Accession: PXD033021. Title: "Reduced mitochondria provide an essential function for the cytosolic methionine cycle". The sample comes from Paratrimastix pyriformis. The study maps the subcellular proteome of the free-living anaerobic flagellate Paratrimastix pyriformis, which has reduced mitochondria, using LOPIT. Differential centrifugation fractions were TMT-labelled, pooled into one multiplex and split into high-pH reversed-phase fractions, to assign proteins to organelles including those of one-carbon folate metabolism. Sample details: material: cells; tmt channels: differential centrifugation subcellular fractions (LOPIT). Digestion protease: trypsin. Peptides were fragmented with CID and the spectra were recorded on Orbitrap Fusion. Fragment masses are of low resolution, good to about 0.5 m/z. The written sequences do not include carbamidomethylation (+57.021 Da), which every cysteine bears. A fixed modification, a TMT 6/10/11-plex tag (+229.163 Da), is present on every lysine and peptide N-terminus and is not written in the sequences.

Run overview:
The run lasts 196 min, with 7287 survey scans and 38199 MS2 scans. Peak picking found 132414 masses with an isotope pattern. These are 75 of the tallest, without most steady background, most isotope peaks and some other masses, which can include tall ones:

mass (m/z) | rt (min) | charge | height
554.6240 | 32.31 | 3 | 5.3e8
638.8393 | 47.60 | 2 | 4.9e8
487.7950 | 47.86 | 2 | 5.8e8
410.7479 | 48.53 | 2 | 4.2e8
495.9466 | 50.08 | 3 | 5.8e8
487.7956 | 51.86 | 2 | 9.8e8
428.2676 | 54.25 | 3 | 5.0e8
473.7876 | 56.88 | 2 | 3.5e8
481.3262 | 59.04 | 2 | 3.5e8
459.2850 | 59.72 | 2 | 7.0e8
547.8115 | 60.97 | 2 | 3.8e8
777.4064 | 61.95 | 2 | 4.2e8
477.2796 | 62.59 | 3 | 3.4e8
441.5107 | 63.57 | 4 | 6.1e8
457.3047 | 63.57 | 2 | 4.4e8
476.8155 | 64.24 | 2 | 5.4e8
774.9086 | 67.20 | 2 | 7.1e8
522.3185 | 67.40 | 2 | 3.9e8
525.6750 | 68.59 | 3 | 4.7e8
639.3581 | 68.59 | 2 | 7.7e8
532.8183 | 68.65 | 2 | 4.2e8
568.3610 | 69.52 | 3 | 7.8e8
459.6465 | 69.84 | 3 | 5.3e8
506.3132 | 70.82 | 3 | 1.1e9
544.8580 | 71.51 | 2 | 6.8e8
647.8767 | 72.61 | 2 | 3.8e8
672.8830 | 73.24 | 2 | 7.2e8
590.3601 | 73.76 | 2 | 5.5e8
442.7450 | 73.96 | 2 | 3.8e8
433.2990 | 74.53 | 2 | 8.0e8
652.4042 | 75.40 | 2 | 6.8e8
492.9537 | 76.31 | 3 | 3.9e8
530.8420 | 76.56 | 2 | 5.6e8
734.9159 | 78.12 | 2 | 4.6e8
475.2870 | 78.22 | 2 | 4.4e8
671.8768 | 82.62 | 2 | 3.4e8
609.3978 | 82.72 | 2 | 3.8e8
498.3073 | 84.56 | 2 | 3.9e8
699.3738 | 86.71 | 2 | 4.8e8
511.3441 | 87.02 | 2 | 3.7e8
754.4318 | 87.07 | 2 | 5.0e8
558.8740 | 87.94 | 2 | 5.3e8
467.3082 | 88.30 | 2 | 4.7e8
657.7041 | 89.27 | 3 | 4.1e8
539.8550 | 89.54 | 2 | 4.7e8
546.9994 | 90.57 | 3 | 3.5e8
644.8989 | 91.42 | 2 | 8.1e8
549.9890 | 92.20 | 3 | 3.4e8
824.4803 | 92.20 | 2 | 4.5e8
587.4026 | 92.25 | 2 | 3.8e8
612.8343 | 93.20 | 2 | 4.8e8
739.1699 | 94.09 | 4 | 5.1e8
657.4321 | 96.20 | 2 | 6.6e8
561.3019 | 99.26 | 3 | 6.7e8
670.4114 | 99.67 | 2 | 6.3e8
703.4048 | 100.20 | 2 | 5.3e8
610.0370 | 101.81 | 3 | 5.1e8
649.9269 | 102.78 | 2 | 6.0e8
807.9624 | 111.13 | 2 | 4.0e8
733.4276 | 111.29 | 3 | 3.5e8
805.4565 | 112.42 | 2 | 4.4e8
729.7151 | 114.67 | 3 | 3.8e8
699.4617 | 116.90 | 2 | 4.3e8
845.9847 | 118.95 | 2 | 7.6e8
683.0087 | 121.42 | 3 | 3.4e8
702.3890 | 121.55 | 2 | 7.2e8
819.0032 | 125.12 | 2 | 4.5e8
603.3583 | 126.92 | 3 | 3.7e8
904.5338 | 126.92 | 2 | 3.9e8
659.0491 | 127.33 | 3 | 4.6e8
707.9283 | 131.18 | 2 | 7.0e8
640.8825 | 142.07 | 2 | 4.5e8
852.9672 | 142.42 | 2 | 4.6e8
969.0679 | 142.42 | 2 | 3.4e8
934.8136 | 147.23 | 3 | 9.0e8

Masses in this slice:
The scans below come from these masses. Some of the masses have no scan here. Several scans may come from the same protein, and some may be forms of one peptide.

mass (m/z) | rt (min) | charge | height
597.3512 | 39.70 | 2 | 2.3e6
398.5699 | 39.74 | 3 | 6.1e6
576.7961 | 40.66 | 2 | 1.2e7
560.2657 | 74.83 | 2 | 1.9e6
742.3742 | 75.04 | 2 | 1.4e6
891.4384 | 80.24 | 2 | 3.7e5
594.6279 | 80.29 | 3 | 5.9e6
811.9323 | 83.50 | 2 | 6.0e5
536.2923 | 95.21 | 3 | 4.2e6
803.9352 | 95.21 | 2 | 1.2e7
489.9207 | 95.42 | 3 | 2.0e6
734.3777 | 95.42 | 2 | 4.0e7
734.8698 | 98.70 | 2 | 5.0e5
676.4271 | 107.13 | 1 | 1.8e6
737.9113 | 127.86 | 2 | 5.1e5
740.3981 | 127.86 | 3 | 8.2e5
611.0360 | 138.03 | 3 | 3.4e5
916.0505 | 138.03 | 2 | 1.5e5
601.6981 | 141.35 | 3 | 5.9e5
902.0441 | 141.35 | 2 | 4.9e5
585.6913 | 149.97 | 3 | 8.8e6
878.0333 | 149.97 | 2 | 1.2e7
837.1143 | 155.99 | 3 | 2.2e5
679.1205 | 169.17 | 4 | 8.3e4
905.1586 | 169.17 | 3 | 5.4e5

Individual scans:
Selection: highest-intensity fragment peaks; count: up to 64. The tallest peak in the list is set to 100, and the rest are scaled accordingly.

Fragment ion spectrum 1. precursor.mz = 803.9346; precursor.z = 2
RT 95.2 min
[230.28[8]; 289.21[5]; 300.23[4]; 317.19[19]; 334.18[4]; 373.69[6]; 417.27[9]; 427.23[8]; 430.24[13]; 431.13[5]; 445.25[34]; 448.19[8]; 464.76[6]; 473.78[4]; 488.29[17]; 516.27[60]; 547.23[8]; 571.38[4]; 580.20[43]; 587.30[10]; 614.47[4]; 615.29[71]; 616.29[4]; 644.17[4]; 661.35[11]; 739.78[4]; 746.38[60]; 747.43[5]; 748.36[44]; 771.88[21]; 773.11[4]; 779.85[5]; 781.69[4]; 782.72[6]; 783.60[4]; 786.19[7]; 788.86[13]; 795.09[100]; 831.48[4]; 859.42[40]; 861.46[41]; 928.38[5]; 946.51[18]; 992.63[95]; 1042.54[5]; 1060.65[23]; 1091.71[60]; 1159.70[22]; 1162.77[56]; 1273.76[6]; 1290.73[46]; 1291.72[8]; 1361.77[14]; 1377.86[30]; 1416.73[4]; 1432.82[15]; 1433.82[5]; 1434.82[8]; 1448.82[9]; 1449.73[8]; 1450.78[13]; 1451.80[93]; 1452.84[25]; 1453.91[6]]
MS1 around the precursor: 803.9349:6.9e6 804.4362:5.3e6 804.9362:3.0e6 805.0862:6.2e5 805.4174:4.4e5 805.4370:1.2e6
What each peak is: {"y_4": 448.19, "y_5 +V": 547.23, "y_6 +N": 661.35, "y_7 +S": 748.36, "y_8 +L": 861.46, "y_9 +M": 992.63, "y_10 +V": 1091.71, "y_11 +A": 1162.77, "y_12 +Q": 1290.73, "b_2 +SQ": 445.25, "b_3 +A": 516.27, "b_4 +V": 615.29, "b_5 +M": 746.38, "b_6 +L": 859.42, "b_7 +S": 946.51, "b_8 +N": 1060.65, "b_9 +V": 1159.70, "b_11 +MA": 1361.77, "b_12 +A": 1432.82, "y_3-NH3": 300.23, "y_4-H2O": 430.24, "y_6-NH3": 644.17, "b_2-H2O": 427.23, "b_7-H2O": 928.38, "b_8-H2O": 1042.54, "a_1": 289.21, "a_2": 417.27, "a_3": 488.29, "a_4": 587.30, "a_6": 831.48, "y_3 or b_1": 317.19, "precursor-H2O++": 795.09, "b_4 isotope": 616.29, "b_5 isotope": 747.43, "y_12 isotope": 1291.72, "b_12 isotope": 1433.82}
Peptide: SQAVMLSNVMAAR [99%]
From: T-complex protein 1 subunit delta (PAPYR_8727, A0ABQ8UA52)

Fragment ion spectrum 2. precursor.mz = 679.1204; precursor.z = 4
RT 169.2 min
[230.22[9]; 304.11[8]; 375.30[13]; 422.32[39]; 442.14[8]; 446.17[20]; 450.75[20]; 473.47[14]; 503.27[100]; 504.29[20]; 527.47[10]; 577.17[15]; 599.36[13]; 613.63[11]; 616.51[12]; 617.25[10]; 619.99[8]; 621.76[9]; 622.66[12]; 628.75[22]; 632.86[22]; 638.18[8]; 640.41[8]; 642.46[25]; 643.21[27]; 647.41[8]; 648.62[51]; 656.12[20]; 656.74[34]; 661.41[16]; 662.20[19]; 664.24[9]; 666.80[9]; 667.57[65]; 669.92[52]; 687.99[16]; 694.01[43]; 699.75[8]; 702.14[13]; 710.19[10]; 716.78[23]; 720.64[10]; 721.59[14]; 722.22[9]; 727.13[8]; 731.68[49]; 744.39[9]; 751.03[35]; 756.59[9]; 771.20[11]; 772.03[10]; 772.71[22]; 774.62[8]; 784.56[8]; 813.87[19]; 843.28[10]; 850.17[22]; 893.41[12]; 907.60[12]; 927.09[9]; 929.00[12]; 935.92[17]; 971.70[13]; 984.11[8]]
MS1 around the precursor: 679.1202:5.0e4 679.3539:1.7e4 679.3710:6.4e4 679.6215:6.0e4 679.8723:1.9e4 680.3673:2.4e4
What each peak is: {"y_2 +ER": 304.11, "y_3 +A": 375.30, "y_4 +A": 446.17, "y_5 +G": 503.27, "y_6 +L": 616.51, "y_15++": 720.64, "y_16++ +T": 771.20, "y_18++ +GT": 850.17, "y_19++ +D": 907.60, "y_20++ +G": 935.92, "y_21++ +A": 971.70, "b_4": 643.21, "b_6 +EA": 843.28, "b_6++": 422.32, "b_16++": 893.41, "b_17++ +A": 929.00, "y_5 isotope": 504.29}
Peptide: AQDVEAGDGTTSVVIIAGALLGAAER [99%]
From: T-complex protein 1 subunit delta (PAPYR_8727, A0ABQ8UA52)

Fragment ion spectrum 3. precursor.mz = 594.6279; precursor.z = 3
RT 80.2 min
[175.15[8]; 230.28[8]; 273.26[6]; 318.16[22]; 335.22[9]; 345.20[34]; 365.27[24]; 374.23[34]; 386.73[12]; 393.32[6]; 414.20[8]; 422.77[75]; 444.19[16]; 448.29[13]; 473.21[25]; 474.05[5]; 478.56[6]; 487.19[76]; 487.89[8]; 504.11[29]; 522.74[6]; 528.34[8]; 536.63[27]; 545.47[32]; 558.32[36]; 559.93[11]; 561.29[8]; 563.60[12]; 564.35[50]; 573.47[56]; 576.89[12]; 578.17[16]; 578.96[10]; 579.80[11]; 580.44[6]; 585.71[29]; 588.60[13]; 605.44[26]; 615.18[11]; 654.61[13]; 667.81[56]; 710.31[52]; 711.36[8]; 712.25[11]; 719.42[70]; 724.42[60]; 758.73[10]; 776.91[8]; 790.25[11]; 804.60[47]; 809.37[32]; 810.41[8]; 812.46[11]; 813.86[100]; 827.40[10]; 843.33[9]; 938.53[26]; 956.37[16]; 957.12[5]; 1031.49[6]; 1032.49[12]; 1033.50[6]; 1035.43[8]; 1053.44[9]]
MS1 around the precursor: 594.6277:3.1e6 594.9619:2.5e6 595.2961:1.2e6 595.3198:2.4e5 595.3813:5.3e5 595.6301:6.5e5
What each peak is: {"y_1 +R": 175.15, "y_2 +C": 335.22, "y_3 +I": 448.29, "y_5 +DF": 710.31, "y_6 +V": 809.37, "y_7 +E": 938.53, "y_8 +D": 1053.44, "y_9++ +R": 605.44, "y_11++ +VE": 719.42, "b_1 +D": 345.20, "b_2 +V": 444.19, "b_4++ +ER": 365.27, "b_5++ +D": 422.77, "b_6++ +E": 487.19, "b_7++ +V": 536.63, "b_9++ +DF": 667.81, "b_10++ +I": 724.42, "b_11++ +C": 804.60, "y_2-NH3": 318.16, "y_8-H2O": 1035.43, "b_5-NH3": 827.40, "precursor-H2O+++": 588.60, "y_6 isotope": 810.41}
Peptide: DVERDEVDFICR [99%]
From: T-complex protein 1 subunit delta (PAPYR_8727, A0ABQ8UA52)

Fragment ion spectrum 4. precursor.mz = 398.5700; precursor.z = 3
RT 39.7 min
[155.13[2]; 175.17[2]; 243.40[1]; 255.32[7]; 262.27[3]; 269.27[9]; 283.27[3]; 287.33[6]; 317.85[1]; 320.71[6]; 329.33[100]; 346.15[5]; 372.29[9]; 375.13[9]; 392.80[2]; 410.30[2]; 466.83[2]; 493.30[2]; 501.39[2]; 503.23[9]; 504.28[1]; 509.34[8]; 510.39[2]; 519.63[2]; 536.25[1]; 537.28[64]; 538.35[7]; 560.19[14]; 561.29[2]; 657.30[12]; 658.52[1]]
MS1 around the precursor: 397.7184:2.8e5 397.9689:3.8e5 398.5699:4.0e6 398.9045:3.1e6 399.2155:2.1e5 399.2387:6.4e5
What each peak is: {"y_2 +SR": 262.27, "y_3 +I": 375.13, "y_4 +Q": 503.23, "y_5 +G": 560.19, "y_6 +P": 657.30, "y_6++": 329.33, "b_1 +G": 287.33, "b_3 +LH": 537.28, "b_3++": 269.27, "b_5++ +PG": 346.15, "b_6++ +Q": 410.30, "a_2": 372.29, "a_3": 509.34, "y_4 isotope": 504.28, "b_3 isotope": 538.35, "y_5 isotope": 561.29}
Peptide: GLHPGQISR [99%]
From: T-complex protein 1 subunit delta (PAPYR_8727, A0ABQ8UA52)

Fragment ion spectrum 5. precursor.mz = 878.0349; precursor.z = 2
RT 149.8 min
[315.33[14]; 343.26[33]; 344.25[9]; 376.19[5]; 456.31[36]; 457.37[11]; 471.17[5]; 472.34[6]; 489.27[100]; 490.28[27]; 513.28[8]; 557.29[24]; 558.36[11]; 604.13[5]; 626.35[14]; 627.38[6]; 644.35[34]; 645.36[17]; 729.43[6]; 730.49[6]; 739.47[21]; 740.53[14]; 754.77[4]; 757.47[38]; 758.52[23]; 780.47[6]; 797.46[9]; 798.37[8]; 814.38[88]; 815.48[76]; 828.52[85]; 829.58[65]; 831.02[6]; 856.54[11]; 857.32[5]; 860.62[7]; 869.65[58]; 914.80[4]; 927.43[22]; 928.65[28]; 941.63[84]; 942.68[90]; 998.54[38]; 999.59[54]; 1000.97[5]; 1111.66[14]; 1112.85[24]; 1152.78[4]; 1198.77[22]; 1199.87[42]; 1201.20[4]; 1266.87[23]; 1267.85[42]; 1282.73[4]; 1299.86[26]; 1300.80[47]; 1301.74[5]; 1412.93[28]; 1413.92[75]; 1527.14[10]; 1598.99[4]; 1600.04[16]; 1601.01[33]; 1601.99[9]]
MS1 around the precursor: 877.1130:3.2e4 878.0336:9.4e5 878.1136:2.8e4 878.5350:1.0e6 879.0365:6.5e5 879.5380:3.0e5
What each peak is: {"y_3 +SNR": 376.19, "y_4 +L": 489.27, "y_7 +PLD": 814.38, "y_8 +I": 927.43, "y_9 +A": 998.54, "y_10 +I": 1111.66, "y_11 +S": 1198.77, "y_12 +T": 1299.86, "y_13 +L": 1412.93, "b_1 +I": 343.26, "b_2 +L": 456.31, "b_3 +T": 557.29, "b_4 +S": 644.35, "b_5 +I": 757.47, "b_6 +A": 828.52, "b_7 +I": 941.63, "b_10 +PLD": 1266.87, "y_4-H2O": 471.17, "y_4-NH3": 472.34, "y_7-NH3": 797.46, "y_12-NH3": 1282.73, "b_4-H2O": 626.35, "b_5-H2O": 739.47, "a_1": 315.33, "a_5": 729.43, "b_2 isotope": 457.37, "y_4 isotope": 490.28, "b_3 isotope": 558.36, "b_4 isotope": 645.36, "b_5 isotope": 758.52}
Peptide: ILTSIAIPLDLSNR [99%]
From: T-complex protein 1 subunit delta (PAPYR_8727, A0ABQ8UA52)

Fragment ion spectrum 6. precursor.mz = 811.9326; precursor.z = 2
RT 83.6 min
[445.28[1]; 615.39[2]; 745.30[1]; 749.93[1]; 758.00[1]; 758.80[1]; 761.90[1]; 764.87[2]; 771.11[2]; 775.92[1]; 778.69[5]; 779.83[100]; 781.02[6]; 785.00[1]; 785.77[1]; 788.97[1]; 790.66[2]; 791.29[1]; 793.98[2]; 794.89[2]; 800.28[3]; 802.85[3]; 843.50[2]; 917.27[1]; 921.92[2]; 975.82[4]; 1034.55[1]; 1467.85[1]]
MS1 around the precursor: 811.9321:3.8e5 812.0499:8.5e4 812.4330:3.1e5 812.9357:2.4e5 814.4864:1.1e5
What each peak is: {"precursor-H2O++": 802.85}
Peptide: SQAVM(ox)LSNVMAAR [40%]; or SQAVMLSNVM(ox)AAR [20%]; or none of these [40%]
Too few site-determining ions to place the modification firmly.
From: T-complex protein 1 subunit delta (PAPYR_8727, A0ABQ8UA52), if the peptide is right

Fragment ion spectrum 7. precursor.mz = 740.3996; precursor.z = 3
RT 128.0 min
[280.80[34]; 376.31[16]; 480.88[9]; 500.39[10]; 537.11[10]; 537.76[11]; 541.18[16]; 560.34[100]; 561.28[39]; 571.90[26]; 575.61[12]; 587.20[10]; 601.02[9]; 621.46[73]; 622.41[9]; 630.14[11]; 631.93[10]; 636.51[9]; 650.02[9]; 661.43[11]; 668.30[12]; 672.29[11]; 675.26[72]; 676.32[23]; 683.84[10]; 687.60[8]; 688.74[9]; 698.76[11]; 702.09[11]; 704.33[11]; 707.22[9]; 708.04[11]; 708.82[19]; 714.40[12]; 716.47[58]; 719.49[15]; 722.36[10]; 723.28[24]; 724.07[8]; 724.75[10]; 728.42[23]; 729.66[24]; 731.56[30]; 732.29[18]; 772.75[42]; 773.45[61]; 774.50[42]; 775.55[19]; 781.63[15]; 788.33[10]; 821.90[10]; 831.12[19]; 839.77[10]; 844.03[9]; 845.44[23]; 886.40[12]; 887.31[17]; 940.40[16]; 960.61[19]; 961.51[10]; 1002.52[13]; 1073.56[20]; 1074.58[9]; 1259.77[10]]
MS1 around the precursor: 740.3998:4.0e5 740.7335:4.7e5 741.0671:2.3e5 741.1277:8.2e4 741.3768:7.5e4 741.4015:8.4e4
What each peak is: {"y_1 +K": 376.31, "y_3 +PS": 560.34, "y_3++": 280.80, "y_5 +LD": 788.33, "y_6 +G": 845.44, "y_7 +D": 960.61, "y_7++": 480.88, "y_12++": 723.28, "b_4": 661.43, "b_7 +LPM": 1002.52, "b_8 +A": 1073.56, "b_8++": 537.76, "b_10 +SV": 1259.77, "b_12++ +DG": 716.47, "b_13++ +L": 772.75, "b_9-H2O++": 571.90, "b_10-H2O++": 621.46, "y_4 or y_11++": 675.26, "y_3 isotope": 561.28, "y_7 isotope": 961.51, "b_8 isotope": 1074.58}
Peptide: TLGCLPMASVDGLDPSK [99%]
From: T-complex protein 1 subunit delta (PAPYR_8727, A0ABQ8UA52)

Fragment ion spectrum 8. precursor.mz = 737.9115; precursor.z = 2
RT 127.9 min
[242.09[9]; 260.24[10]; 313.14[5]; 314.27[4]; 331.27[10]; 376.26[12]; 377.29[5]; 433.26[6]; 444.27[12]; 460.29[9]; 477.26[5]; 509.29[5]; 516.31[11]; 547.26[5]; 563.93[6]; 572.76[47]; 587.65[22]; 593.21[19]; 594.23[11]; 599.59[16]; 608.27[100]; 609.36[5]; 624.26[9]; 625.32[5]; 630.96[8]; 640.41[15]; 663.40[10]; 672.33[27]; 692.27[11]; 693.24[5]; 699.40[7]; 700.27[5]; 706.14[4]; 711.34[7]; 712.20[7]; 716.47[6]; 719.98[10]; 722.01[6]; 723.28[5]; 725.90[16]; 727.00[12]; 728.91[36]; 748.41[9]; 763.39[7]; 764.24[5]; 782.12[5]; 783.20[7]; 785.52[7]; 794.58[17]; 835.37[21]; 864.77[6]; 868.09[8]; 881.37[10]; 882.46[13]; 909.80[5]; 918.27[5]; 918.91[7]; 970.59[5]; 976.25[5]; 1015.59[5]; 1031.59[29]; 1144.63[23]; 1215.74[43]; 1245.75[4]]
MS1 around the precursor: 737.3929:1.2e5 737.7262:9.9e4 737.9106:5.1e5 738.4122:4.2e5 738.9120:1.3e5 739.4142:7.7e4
What each peak is: {"y_2 +QL": 260.24, "y_3 +A": 331.27, "y_4 +L": 444.27, "y_6 +PV": 640.41, "y_10": 1015.59, "b_2 +MV": 460.29, "b_3 +S": 547.26, "b_5 +SN": 748.41, "b_6 +S": 835.37, "b_8 +PV": 1031.59, "b_9 +L": 1144.63, "b_10 +A": 1215.74, "y_2-H2O": 242.09, "y_3-H2O": 313.14, "precursor-H2O++": 728.91}
Peptide: MVSSNSPVLAQL [99%]
From: T-complex protein 1 subunit delta (PAPYR_8727, A0ABQ8UA52)

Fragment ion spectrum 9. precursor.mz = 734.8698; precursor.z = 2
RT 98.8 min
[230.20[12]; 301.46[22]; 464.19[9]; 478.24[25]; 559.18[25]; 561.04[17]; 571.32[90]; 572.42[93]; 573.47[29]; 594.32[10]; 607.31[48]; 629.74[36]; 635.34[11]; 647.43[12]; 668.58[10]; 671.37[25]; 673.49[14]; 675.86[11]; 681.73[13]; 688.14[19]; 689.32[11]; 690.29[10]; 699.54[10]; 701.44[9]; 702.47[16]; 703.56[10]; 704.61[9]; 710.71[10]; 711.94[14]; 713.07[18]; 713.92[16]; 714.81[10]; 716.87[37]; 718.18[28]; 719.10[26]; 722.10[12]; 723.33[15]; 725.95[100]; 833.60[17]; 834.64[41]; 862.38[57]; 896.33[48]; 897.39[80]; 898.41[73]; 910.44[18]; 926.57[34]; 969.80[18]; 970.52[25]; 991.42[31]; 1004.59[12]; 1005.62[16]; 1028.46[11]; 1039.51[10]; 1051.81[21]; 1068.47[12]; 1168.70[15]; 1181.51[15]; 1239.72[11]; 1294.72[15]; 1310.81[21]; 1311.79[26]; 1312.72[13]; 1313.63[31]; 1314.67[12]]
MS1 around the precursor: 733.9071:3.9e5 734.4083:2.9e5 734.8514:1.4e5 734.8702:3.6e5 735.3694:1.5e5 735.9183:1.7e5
What each peak is: {"y_4": 478.24, "y_5 +Q(deam)": 607.31, "y_8 +GMD": 910.44, "y_9 +E": 1039.51, "b_3 +SLE": 559.18, "b_6 +GMD": 862.38, "b_7 +Q(deam)": 991.42, "b_10 +FGV": 1294.72, "precursor-H2O++": 725.95}
Peptide: SLEGMDQ(deam)FGVR [99%]
From: T-complex protein 1 subunit delta (PAPYR_8727, A0ABQ8UA52)

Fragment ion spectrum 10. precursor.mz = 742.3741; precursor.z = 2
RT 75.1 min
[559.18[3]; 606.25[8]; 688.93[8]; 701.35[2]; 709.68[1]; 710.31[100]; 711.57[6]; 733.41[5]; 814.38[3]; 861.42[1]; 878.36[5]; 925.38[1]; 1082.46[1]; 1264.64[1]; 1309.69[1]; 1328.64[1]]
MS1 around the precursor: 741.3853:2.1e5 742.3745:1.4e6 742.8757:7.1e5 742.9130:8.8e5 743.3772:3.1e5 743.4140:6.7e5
What each peak is: {"y_5": 606.25, "y_8 +GM(ox)D": 925.38, "b_3 +SLE": 559.18, "b_6 +GM(ox)D": 878.36, "precursor-H2O++": 733.41}
Peptide: SLEGM(ox)DQFGVR [90%]
From: T-complex protein 1 subunit delta (PAPYR_8727, A0ABQ8UA52)

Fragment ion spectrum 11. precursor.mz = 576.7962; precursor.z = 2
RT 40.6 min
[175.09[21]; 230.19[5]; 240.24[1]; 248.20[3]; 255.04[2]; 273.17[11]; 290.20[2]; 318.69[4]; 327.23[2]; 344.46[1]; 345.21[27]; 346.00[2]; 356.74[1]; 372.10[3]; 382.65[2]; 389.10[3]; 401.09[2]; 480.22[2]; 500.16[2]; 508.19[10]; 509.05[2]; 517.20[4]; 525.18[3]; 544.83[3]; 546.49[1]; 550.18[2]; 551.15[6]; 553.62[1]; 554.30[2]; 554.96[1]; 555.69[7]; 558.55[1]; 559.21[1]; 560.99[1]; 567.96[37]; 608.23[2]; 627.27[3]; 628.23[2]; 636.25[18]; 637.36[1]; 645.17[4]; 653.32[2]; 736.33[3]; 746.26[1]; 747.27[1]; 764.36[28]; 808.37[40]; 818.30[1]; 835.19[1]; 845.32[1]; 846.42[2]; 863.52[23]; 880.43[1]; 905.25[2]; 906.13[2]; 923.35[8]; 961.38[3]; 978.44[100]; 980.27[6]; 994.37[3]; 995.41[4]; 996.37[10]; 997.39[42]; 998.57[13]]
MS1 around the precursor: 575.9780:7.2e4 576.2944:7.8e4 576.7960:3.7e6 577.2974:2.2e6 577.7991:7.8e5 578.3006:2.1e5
What each peak is: {"y_1 +R": 175.09, "y_2 +D": 290.20, "y_3 +V": 389.10, "y_4 +Q": 517.20, "y_5 +Q": 645.17, "y_6 +Y": 808.37, "b_1 +D": 345.21, "b_2 +Y": 508.19, "b_3 +Q": 636.25, "b_4 +Q": 764.36, "b_5 +V": 863.52, "b_6 +D": 978.44, "y_2-NH3": 273.17, "y_3-NH3": 372.10, "y_5-H2O": 627.27, "b_6-NH3": 961.38, "a_2": 480.22, "a_4": 736.33, "precursor-H2O++": 567.96, "b_2 isotope": 509.05, "b_3 isotope": 637.36}
Peptide: DYQQVDR [99%]
From: T-complex protein 1 subunit delta (PAPYR_8727, A0ABQ8UA52)

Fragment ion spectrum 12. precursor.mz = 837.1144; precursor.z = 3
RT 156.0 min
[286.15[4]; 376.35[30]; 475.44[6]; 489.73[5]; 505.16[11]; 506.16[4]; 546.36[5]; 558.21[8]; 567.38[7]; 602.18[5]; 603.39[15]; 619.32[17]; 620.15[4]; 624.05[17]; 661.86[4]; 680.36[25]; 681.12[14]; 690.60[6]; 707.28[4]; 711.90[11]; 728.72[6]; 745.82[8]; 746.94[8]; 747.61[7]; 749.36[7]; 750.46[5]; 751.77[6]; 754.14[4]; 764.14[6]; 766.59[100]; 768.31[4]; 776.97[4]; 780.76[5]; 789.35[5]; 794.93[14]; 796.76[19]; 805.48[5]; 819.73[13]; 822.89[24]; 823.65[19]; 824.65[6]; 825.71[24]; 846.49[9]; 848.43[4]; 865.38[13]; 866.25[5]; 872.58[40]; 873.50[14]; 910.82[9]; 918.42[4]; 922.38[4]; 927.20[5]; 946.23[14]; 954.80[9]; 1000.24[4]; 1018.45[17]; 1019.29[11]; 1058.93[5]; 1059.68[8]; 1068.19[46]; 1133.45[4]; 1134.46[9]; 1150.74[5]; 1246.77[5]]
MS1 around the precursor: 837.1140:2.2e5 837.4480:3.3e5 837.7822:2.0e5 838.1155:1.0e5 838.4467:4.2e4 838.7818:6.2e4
What each peak is: {"y_1 +K": 376.35, "y_2 +Q(deam)": 505.16, "y_3 +N": 619.32, "y_5 +VF": 865.38, "y_6++ +L": 489.73, "y_8 +DG": 1150.74, "b_9": 1133.45, "b_9++": 567.38, "b_14++": 822.89, "b_15++ +V": 872.58, "b_16++ +F": 946.23, "y_4-NH3": 749.36, "y_5-NH3": 848.43, "y_12-H2O++": 794.93, "b_10++ or y_9-NH3++": 624.05, "b_13++ or y_4": 766.59, "y_2 isotope": 506.16, "y_3 isotope": 620.15, "y_5 isotope": 866.25}
Peptide: LGGAMEDTELIDGLVFNQ(deam)K [90%]; or LGGAMEDTELIDGLVFN(deam)QK [10%]
Too few site-determining ions to place the modification firmly.
From: T-complex protein 1 subunit delta (PAPYR_8727, A0ABQ8UA52)

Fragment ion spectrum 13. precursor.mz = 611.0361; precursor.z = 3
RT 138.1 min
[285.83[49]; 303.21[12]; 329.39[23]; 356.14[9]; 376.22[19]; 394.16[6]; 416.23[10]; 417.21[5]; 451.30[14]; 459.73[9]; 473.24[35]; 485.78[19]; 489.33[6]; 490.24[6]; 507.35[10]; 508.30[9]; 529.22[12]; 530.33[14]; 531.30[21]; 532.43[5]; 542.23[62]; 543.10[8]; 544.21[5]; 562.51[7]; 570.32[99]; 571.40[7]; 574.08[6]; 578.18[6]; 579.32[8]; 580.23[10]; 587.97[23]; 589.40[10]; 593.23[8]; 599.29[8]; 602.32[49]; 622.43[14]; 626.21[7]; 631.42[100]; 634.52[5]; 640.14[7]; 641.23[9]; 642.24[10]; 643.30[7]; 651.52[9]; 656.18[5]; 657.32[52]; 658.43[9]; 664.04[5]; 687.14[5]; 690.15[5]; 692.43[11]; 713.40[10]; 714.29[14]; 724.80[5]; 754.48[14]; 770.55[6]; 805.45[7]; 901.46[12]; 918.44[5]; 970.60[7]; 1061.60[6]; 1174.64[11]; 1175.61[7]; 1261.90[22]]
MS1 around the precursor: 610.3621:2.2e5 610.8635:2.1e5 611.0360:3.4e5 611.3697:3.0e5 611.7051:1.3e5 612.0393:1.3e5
What each peak is: {"y_1 +K": 376.22, "y_2 +P": 473.24, "y_3 +P": 570.32, "y_3++": 285.83, "y_4 +S": 657.32, "y_4++": 329.39, "y_5 +I": 770.55, "b_5": 754.48, "b_6 +F": 901.46, "b_6++": 451.30, "b_7 +C": 1061.60, "b_7++": 531.30, "b_8 +I": 1174.64, "b_8++": 587.97, "b_9++ +S": 631.42, "y_7-H2O++": 530.33, "b_9-H2O++": 622.43, "y_3 isotope": 571.40, "y_4 isotope": 658.43, "b_8 isotope": 1175.61}
Peptide: IGLIQFCISPPK [99%]
From: T-complex protein 1 subunit delta (PAPYR_8727, A0ABQ8UA52)

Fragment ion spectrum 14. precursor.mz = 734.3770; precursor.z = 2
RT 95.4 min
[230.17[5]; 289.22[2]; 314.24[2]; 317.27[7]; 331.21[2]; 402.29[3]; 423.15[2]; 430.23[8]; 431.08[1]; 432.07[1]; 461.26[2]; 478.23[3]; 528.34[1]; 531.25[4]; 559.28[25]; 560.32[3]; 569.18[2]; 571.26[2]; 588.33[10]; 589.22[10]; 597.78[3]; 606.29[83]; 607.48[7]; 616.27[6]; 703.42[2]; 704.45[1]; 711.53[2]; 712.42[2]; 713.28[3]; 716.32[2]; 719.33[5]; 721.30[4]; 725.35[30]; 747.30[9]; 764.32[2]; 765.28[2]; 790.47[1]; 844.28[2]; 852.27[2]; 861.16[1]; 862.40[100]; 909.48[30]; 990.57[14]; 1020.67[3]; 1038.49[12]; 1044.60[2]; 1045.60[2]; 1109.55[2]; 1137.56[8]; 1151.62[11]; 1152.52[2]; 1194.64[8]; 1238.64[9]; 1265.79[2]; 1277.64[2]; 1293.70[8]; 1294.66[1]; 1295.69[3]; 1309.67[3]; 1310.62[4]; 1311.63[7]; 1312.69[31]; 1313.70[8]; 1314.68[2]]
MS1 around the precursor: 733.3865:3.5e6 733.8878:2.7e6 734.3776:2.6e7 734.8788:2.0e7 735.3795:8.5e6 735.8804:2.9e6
Relative to scan 9, this peptide measures about 0.99 Da lighter. The peaks in common include scan 9's b_3, b_6 and y_4.
What each peak is: {"y_3 +GVR": 331.21, "y_4 +F": 478.23, "y_5 +Q": 606.29, "y_6 +D": 721.30, "y_8 +GM": 909.48, "y_9 +E": 1038.49, "y_10 +L": 1151.62, "b_1 +S": 317.27, "b_2 +L": 430.23, "b_3 +E": 559.28, "b_4 +G": 616.27, "b_5 +M": 747.30, "b_6 +D": 862.40, "b_7 +Q": 990.57, "b_8 +F": 1137.56, "b_9 +G": 1194.64, "b_10 +V": 1293.70, "y_4-NH3": 461.26, "y_5-NH3": 589.22, "y_6-H2O": 703.42, "y_9-H2O": 1020.67, "a_1": 289.22, "a_2": 402.29, "a_3": 531.25, "a_4": 588.33, "a_5": 719.33, "a_8": 1109.55, "precursor-H2O++": 725.35, "b_2 isotope": 431.08, "b_3 isotope": 560.32, "y_5 isotope": 607.48, "y_10 isotope": 1152.52, "b_10 isotope": 1294.66}
Peptide: SLEGMDQFGVR [99%]
From: T-complex protein 1 subunit delta (PAPYR_8727, A0ABQ8UA52)

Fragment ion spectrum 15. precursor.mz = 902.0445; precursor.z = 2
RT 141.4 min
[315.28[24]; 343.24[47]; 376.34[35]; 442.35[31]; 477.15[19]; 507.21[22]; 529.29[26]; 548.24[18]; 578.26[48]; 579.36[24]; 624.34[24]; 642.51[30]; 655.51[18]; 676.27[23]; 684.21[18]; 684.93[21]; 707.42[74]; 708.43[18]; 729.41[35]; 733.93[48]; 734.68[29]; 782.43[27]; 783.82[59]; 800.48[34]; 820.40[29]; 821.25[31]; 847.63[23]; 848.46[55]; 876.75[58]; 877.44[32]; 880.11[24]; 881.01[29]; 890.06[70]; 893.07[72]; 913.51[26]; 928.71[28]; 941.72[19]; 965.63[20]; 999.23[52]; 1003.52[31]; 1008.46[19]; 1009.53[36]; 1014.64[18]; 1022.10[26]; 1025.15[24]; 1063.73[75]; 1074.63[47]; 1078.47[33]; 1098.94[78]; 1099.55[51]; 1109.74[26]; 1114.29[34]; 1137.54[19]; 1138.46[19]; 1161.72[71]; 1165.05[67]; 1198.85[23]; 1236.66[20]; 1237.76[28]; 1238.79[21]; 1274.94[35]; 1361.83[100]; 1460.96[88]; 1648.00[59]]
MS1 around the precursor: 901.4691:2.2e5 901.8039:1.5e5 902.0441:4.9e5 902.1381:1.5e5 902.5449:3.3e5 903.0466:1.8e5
What each peak is: {"y_6": 676.27, "y_9 +ITL": 1003.52, "y_10 +A": 1074.63, "y_11 +S": 1161.72, "y_12 +L": 1274.94, "y_13 +S": 1361.83, "y_14 +V": 1460.96, "b_1 +L": 343.24, "b_2 +V": 442.35, "b_3 +S": 529.29, "b_4 +L": 642.51, "b_5 +S": 729.41, "b_6 +A": 800.48, "b_7 +I": 913.51, "b_8 +T": 1014.64, "b_10 +LA": 1198.85, "b_4-H2O": 624.34, "b_6-H2O": 782.43, "b_9-H2O": 1109.74, "a_1": 315.28, "precursor-H2O++": 893.07}
Peptide: LVSLSAITLATETVR [99%]
From: T-complex protein 1 subunit delta (PAPYR_8727, A0ABQ8UA52)

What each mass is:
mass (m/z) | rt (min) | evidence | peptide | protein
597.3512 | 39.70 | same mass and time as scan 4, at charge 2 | GLHPGQISR | T-complex protein 1 subunit delta (A0ABQ8UA52)
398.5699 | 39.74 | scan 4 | GLHPGQISR | T-complex protein 1 subunit delta (A0ABQ8UA52)
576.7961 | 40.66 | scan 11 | DYQQVDR | T-complex protein 1 subunit delta (A0ABQ8UA52)
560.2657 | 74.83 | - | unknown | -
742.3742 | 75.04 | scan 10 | SLEGM(ox)DQFGVR | T-complex protein 1 subunit delta (A0ABQ8UA52)
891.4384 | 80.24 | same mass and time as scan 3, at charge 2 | DVERDEVDFICR | T-complex protein 1 subunit delta (A0ABQ8UA52)
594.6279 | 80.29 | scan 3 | DVERDEVDFICR | T-complex protein 1 subunit delta (A0ABQ8UA52)
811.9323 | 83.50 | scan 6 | SQAVM(ox)LSNVMAAR (only a guess) | T-complex protein 1 subunit delta (A0ABQ8UA52), if the peptide is right
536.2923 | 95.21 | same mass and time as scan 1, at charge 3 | SQAVMLSNVMAAR | T-complex protein 1 subunit delta (A0ABQ8UA52)
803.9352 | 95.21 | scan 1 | SQAVMLSNVMAAR | T-complex protein 1 subunit delta (A0ABQ8UA52)
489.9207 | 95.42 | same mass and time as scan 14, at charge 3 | SLEGMDQFGVR | T-complex protein 1 subunit delta (A0ABQ8UA52)
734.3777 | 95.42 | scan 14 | SLEGMDQFGVR | T-complex protein 1 subunit delta (A0ABQ8UA52)
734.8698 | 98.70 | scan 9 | SLEGMDQ(deam)FGVR | T-complex protein 1 subunit delta (A0ABQ8UA52)
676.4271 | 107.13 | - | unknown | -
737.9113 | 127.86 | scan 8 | MVSSNSPVLAQL | T-complex protein 1 subunit delta (A0ABQ8UA52)
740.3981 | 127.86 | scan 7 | TLGCLPMASVDGLDPSK | T-complex protein 1 subunit delta (A0ABQ8UA52)
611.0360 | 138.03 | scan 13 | IGLIQFCISPPK | T-complex protein 1 subunit delta (A0ABQ8UA52)
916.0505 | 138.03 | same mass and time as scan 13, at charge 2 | IGLIQFCISPPK | T-complex protein 1 subunit delta (A0ABQ8UA52)
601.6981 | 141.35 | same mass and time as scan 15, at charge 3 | LVSLSAITLATETVR | T-complex protein 1 subunit delta (A0ABQ8UA52)
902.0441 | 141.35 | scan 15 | LVSLSAITLATETVR | T-complex protein 1 subunit delta (A0ABQ8UA52)
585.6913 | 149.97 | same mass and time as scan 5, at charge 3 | ILTSIAIPLDLSNR | T-complex protein 1 subunit delta (A0ABQ8UA52)
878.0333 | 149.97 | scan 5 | ILTSIAIPLDLSNR | T-complex protein 1 subunit delta (A0ABQ8UA52)
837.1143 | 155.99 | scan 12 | LGGAMEDTELIDGLVFNQ(deam)K (site uncertain) | T-complex protein 1 subunit delta (A0ABQ8UA52)
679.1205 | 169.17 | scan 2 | AQDVEAGDGTTSVVIIAGALLGAAER | T-complex protein 1 subunit delta (A0ABQ8UA52)
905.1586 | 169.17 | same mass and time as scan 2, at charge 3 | AQDVEAGDGTTSVVIIAGALLGAAER | T-complex protein 1 subunit delta (A0ABQ8UA52)

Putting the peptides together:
- Scans 1, 2, 3, 4, 5, 7, 8, 9, 10, 11, 12, 13, 14 and 15: 12 peptides of T-complex protein 1 subunit delta (PAPYR_8727, A0ABQ8UA52). These scans cover residues 8-20, 75-100, 105-113, 125-138, 153-164, 192-210, 226-237, 248-254, 307-335, 421-431 and 492-506 of its 518 residues. Scan 6 may belong here too.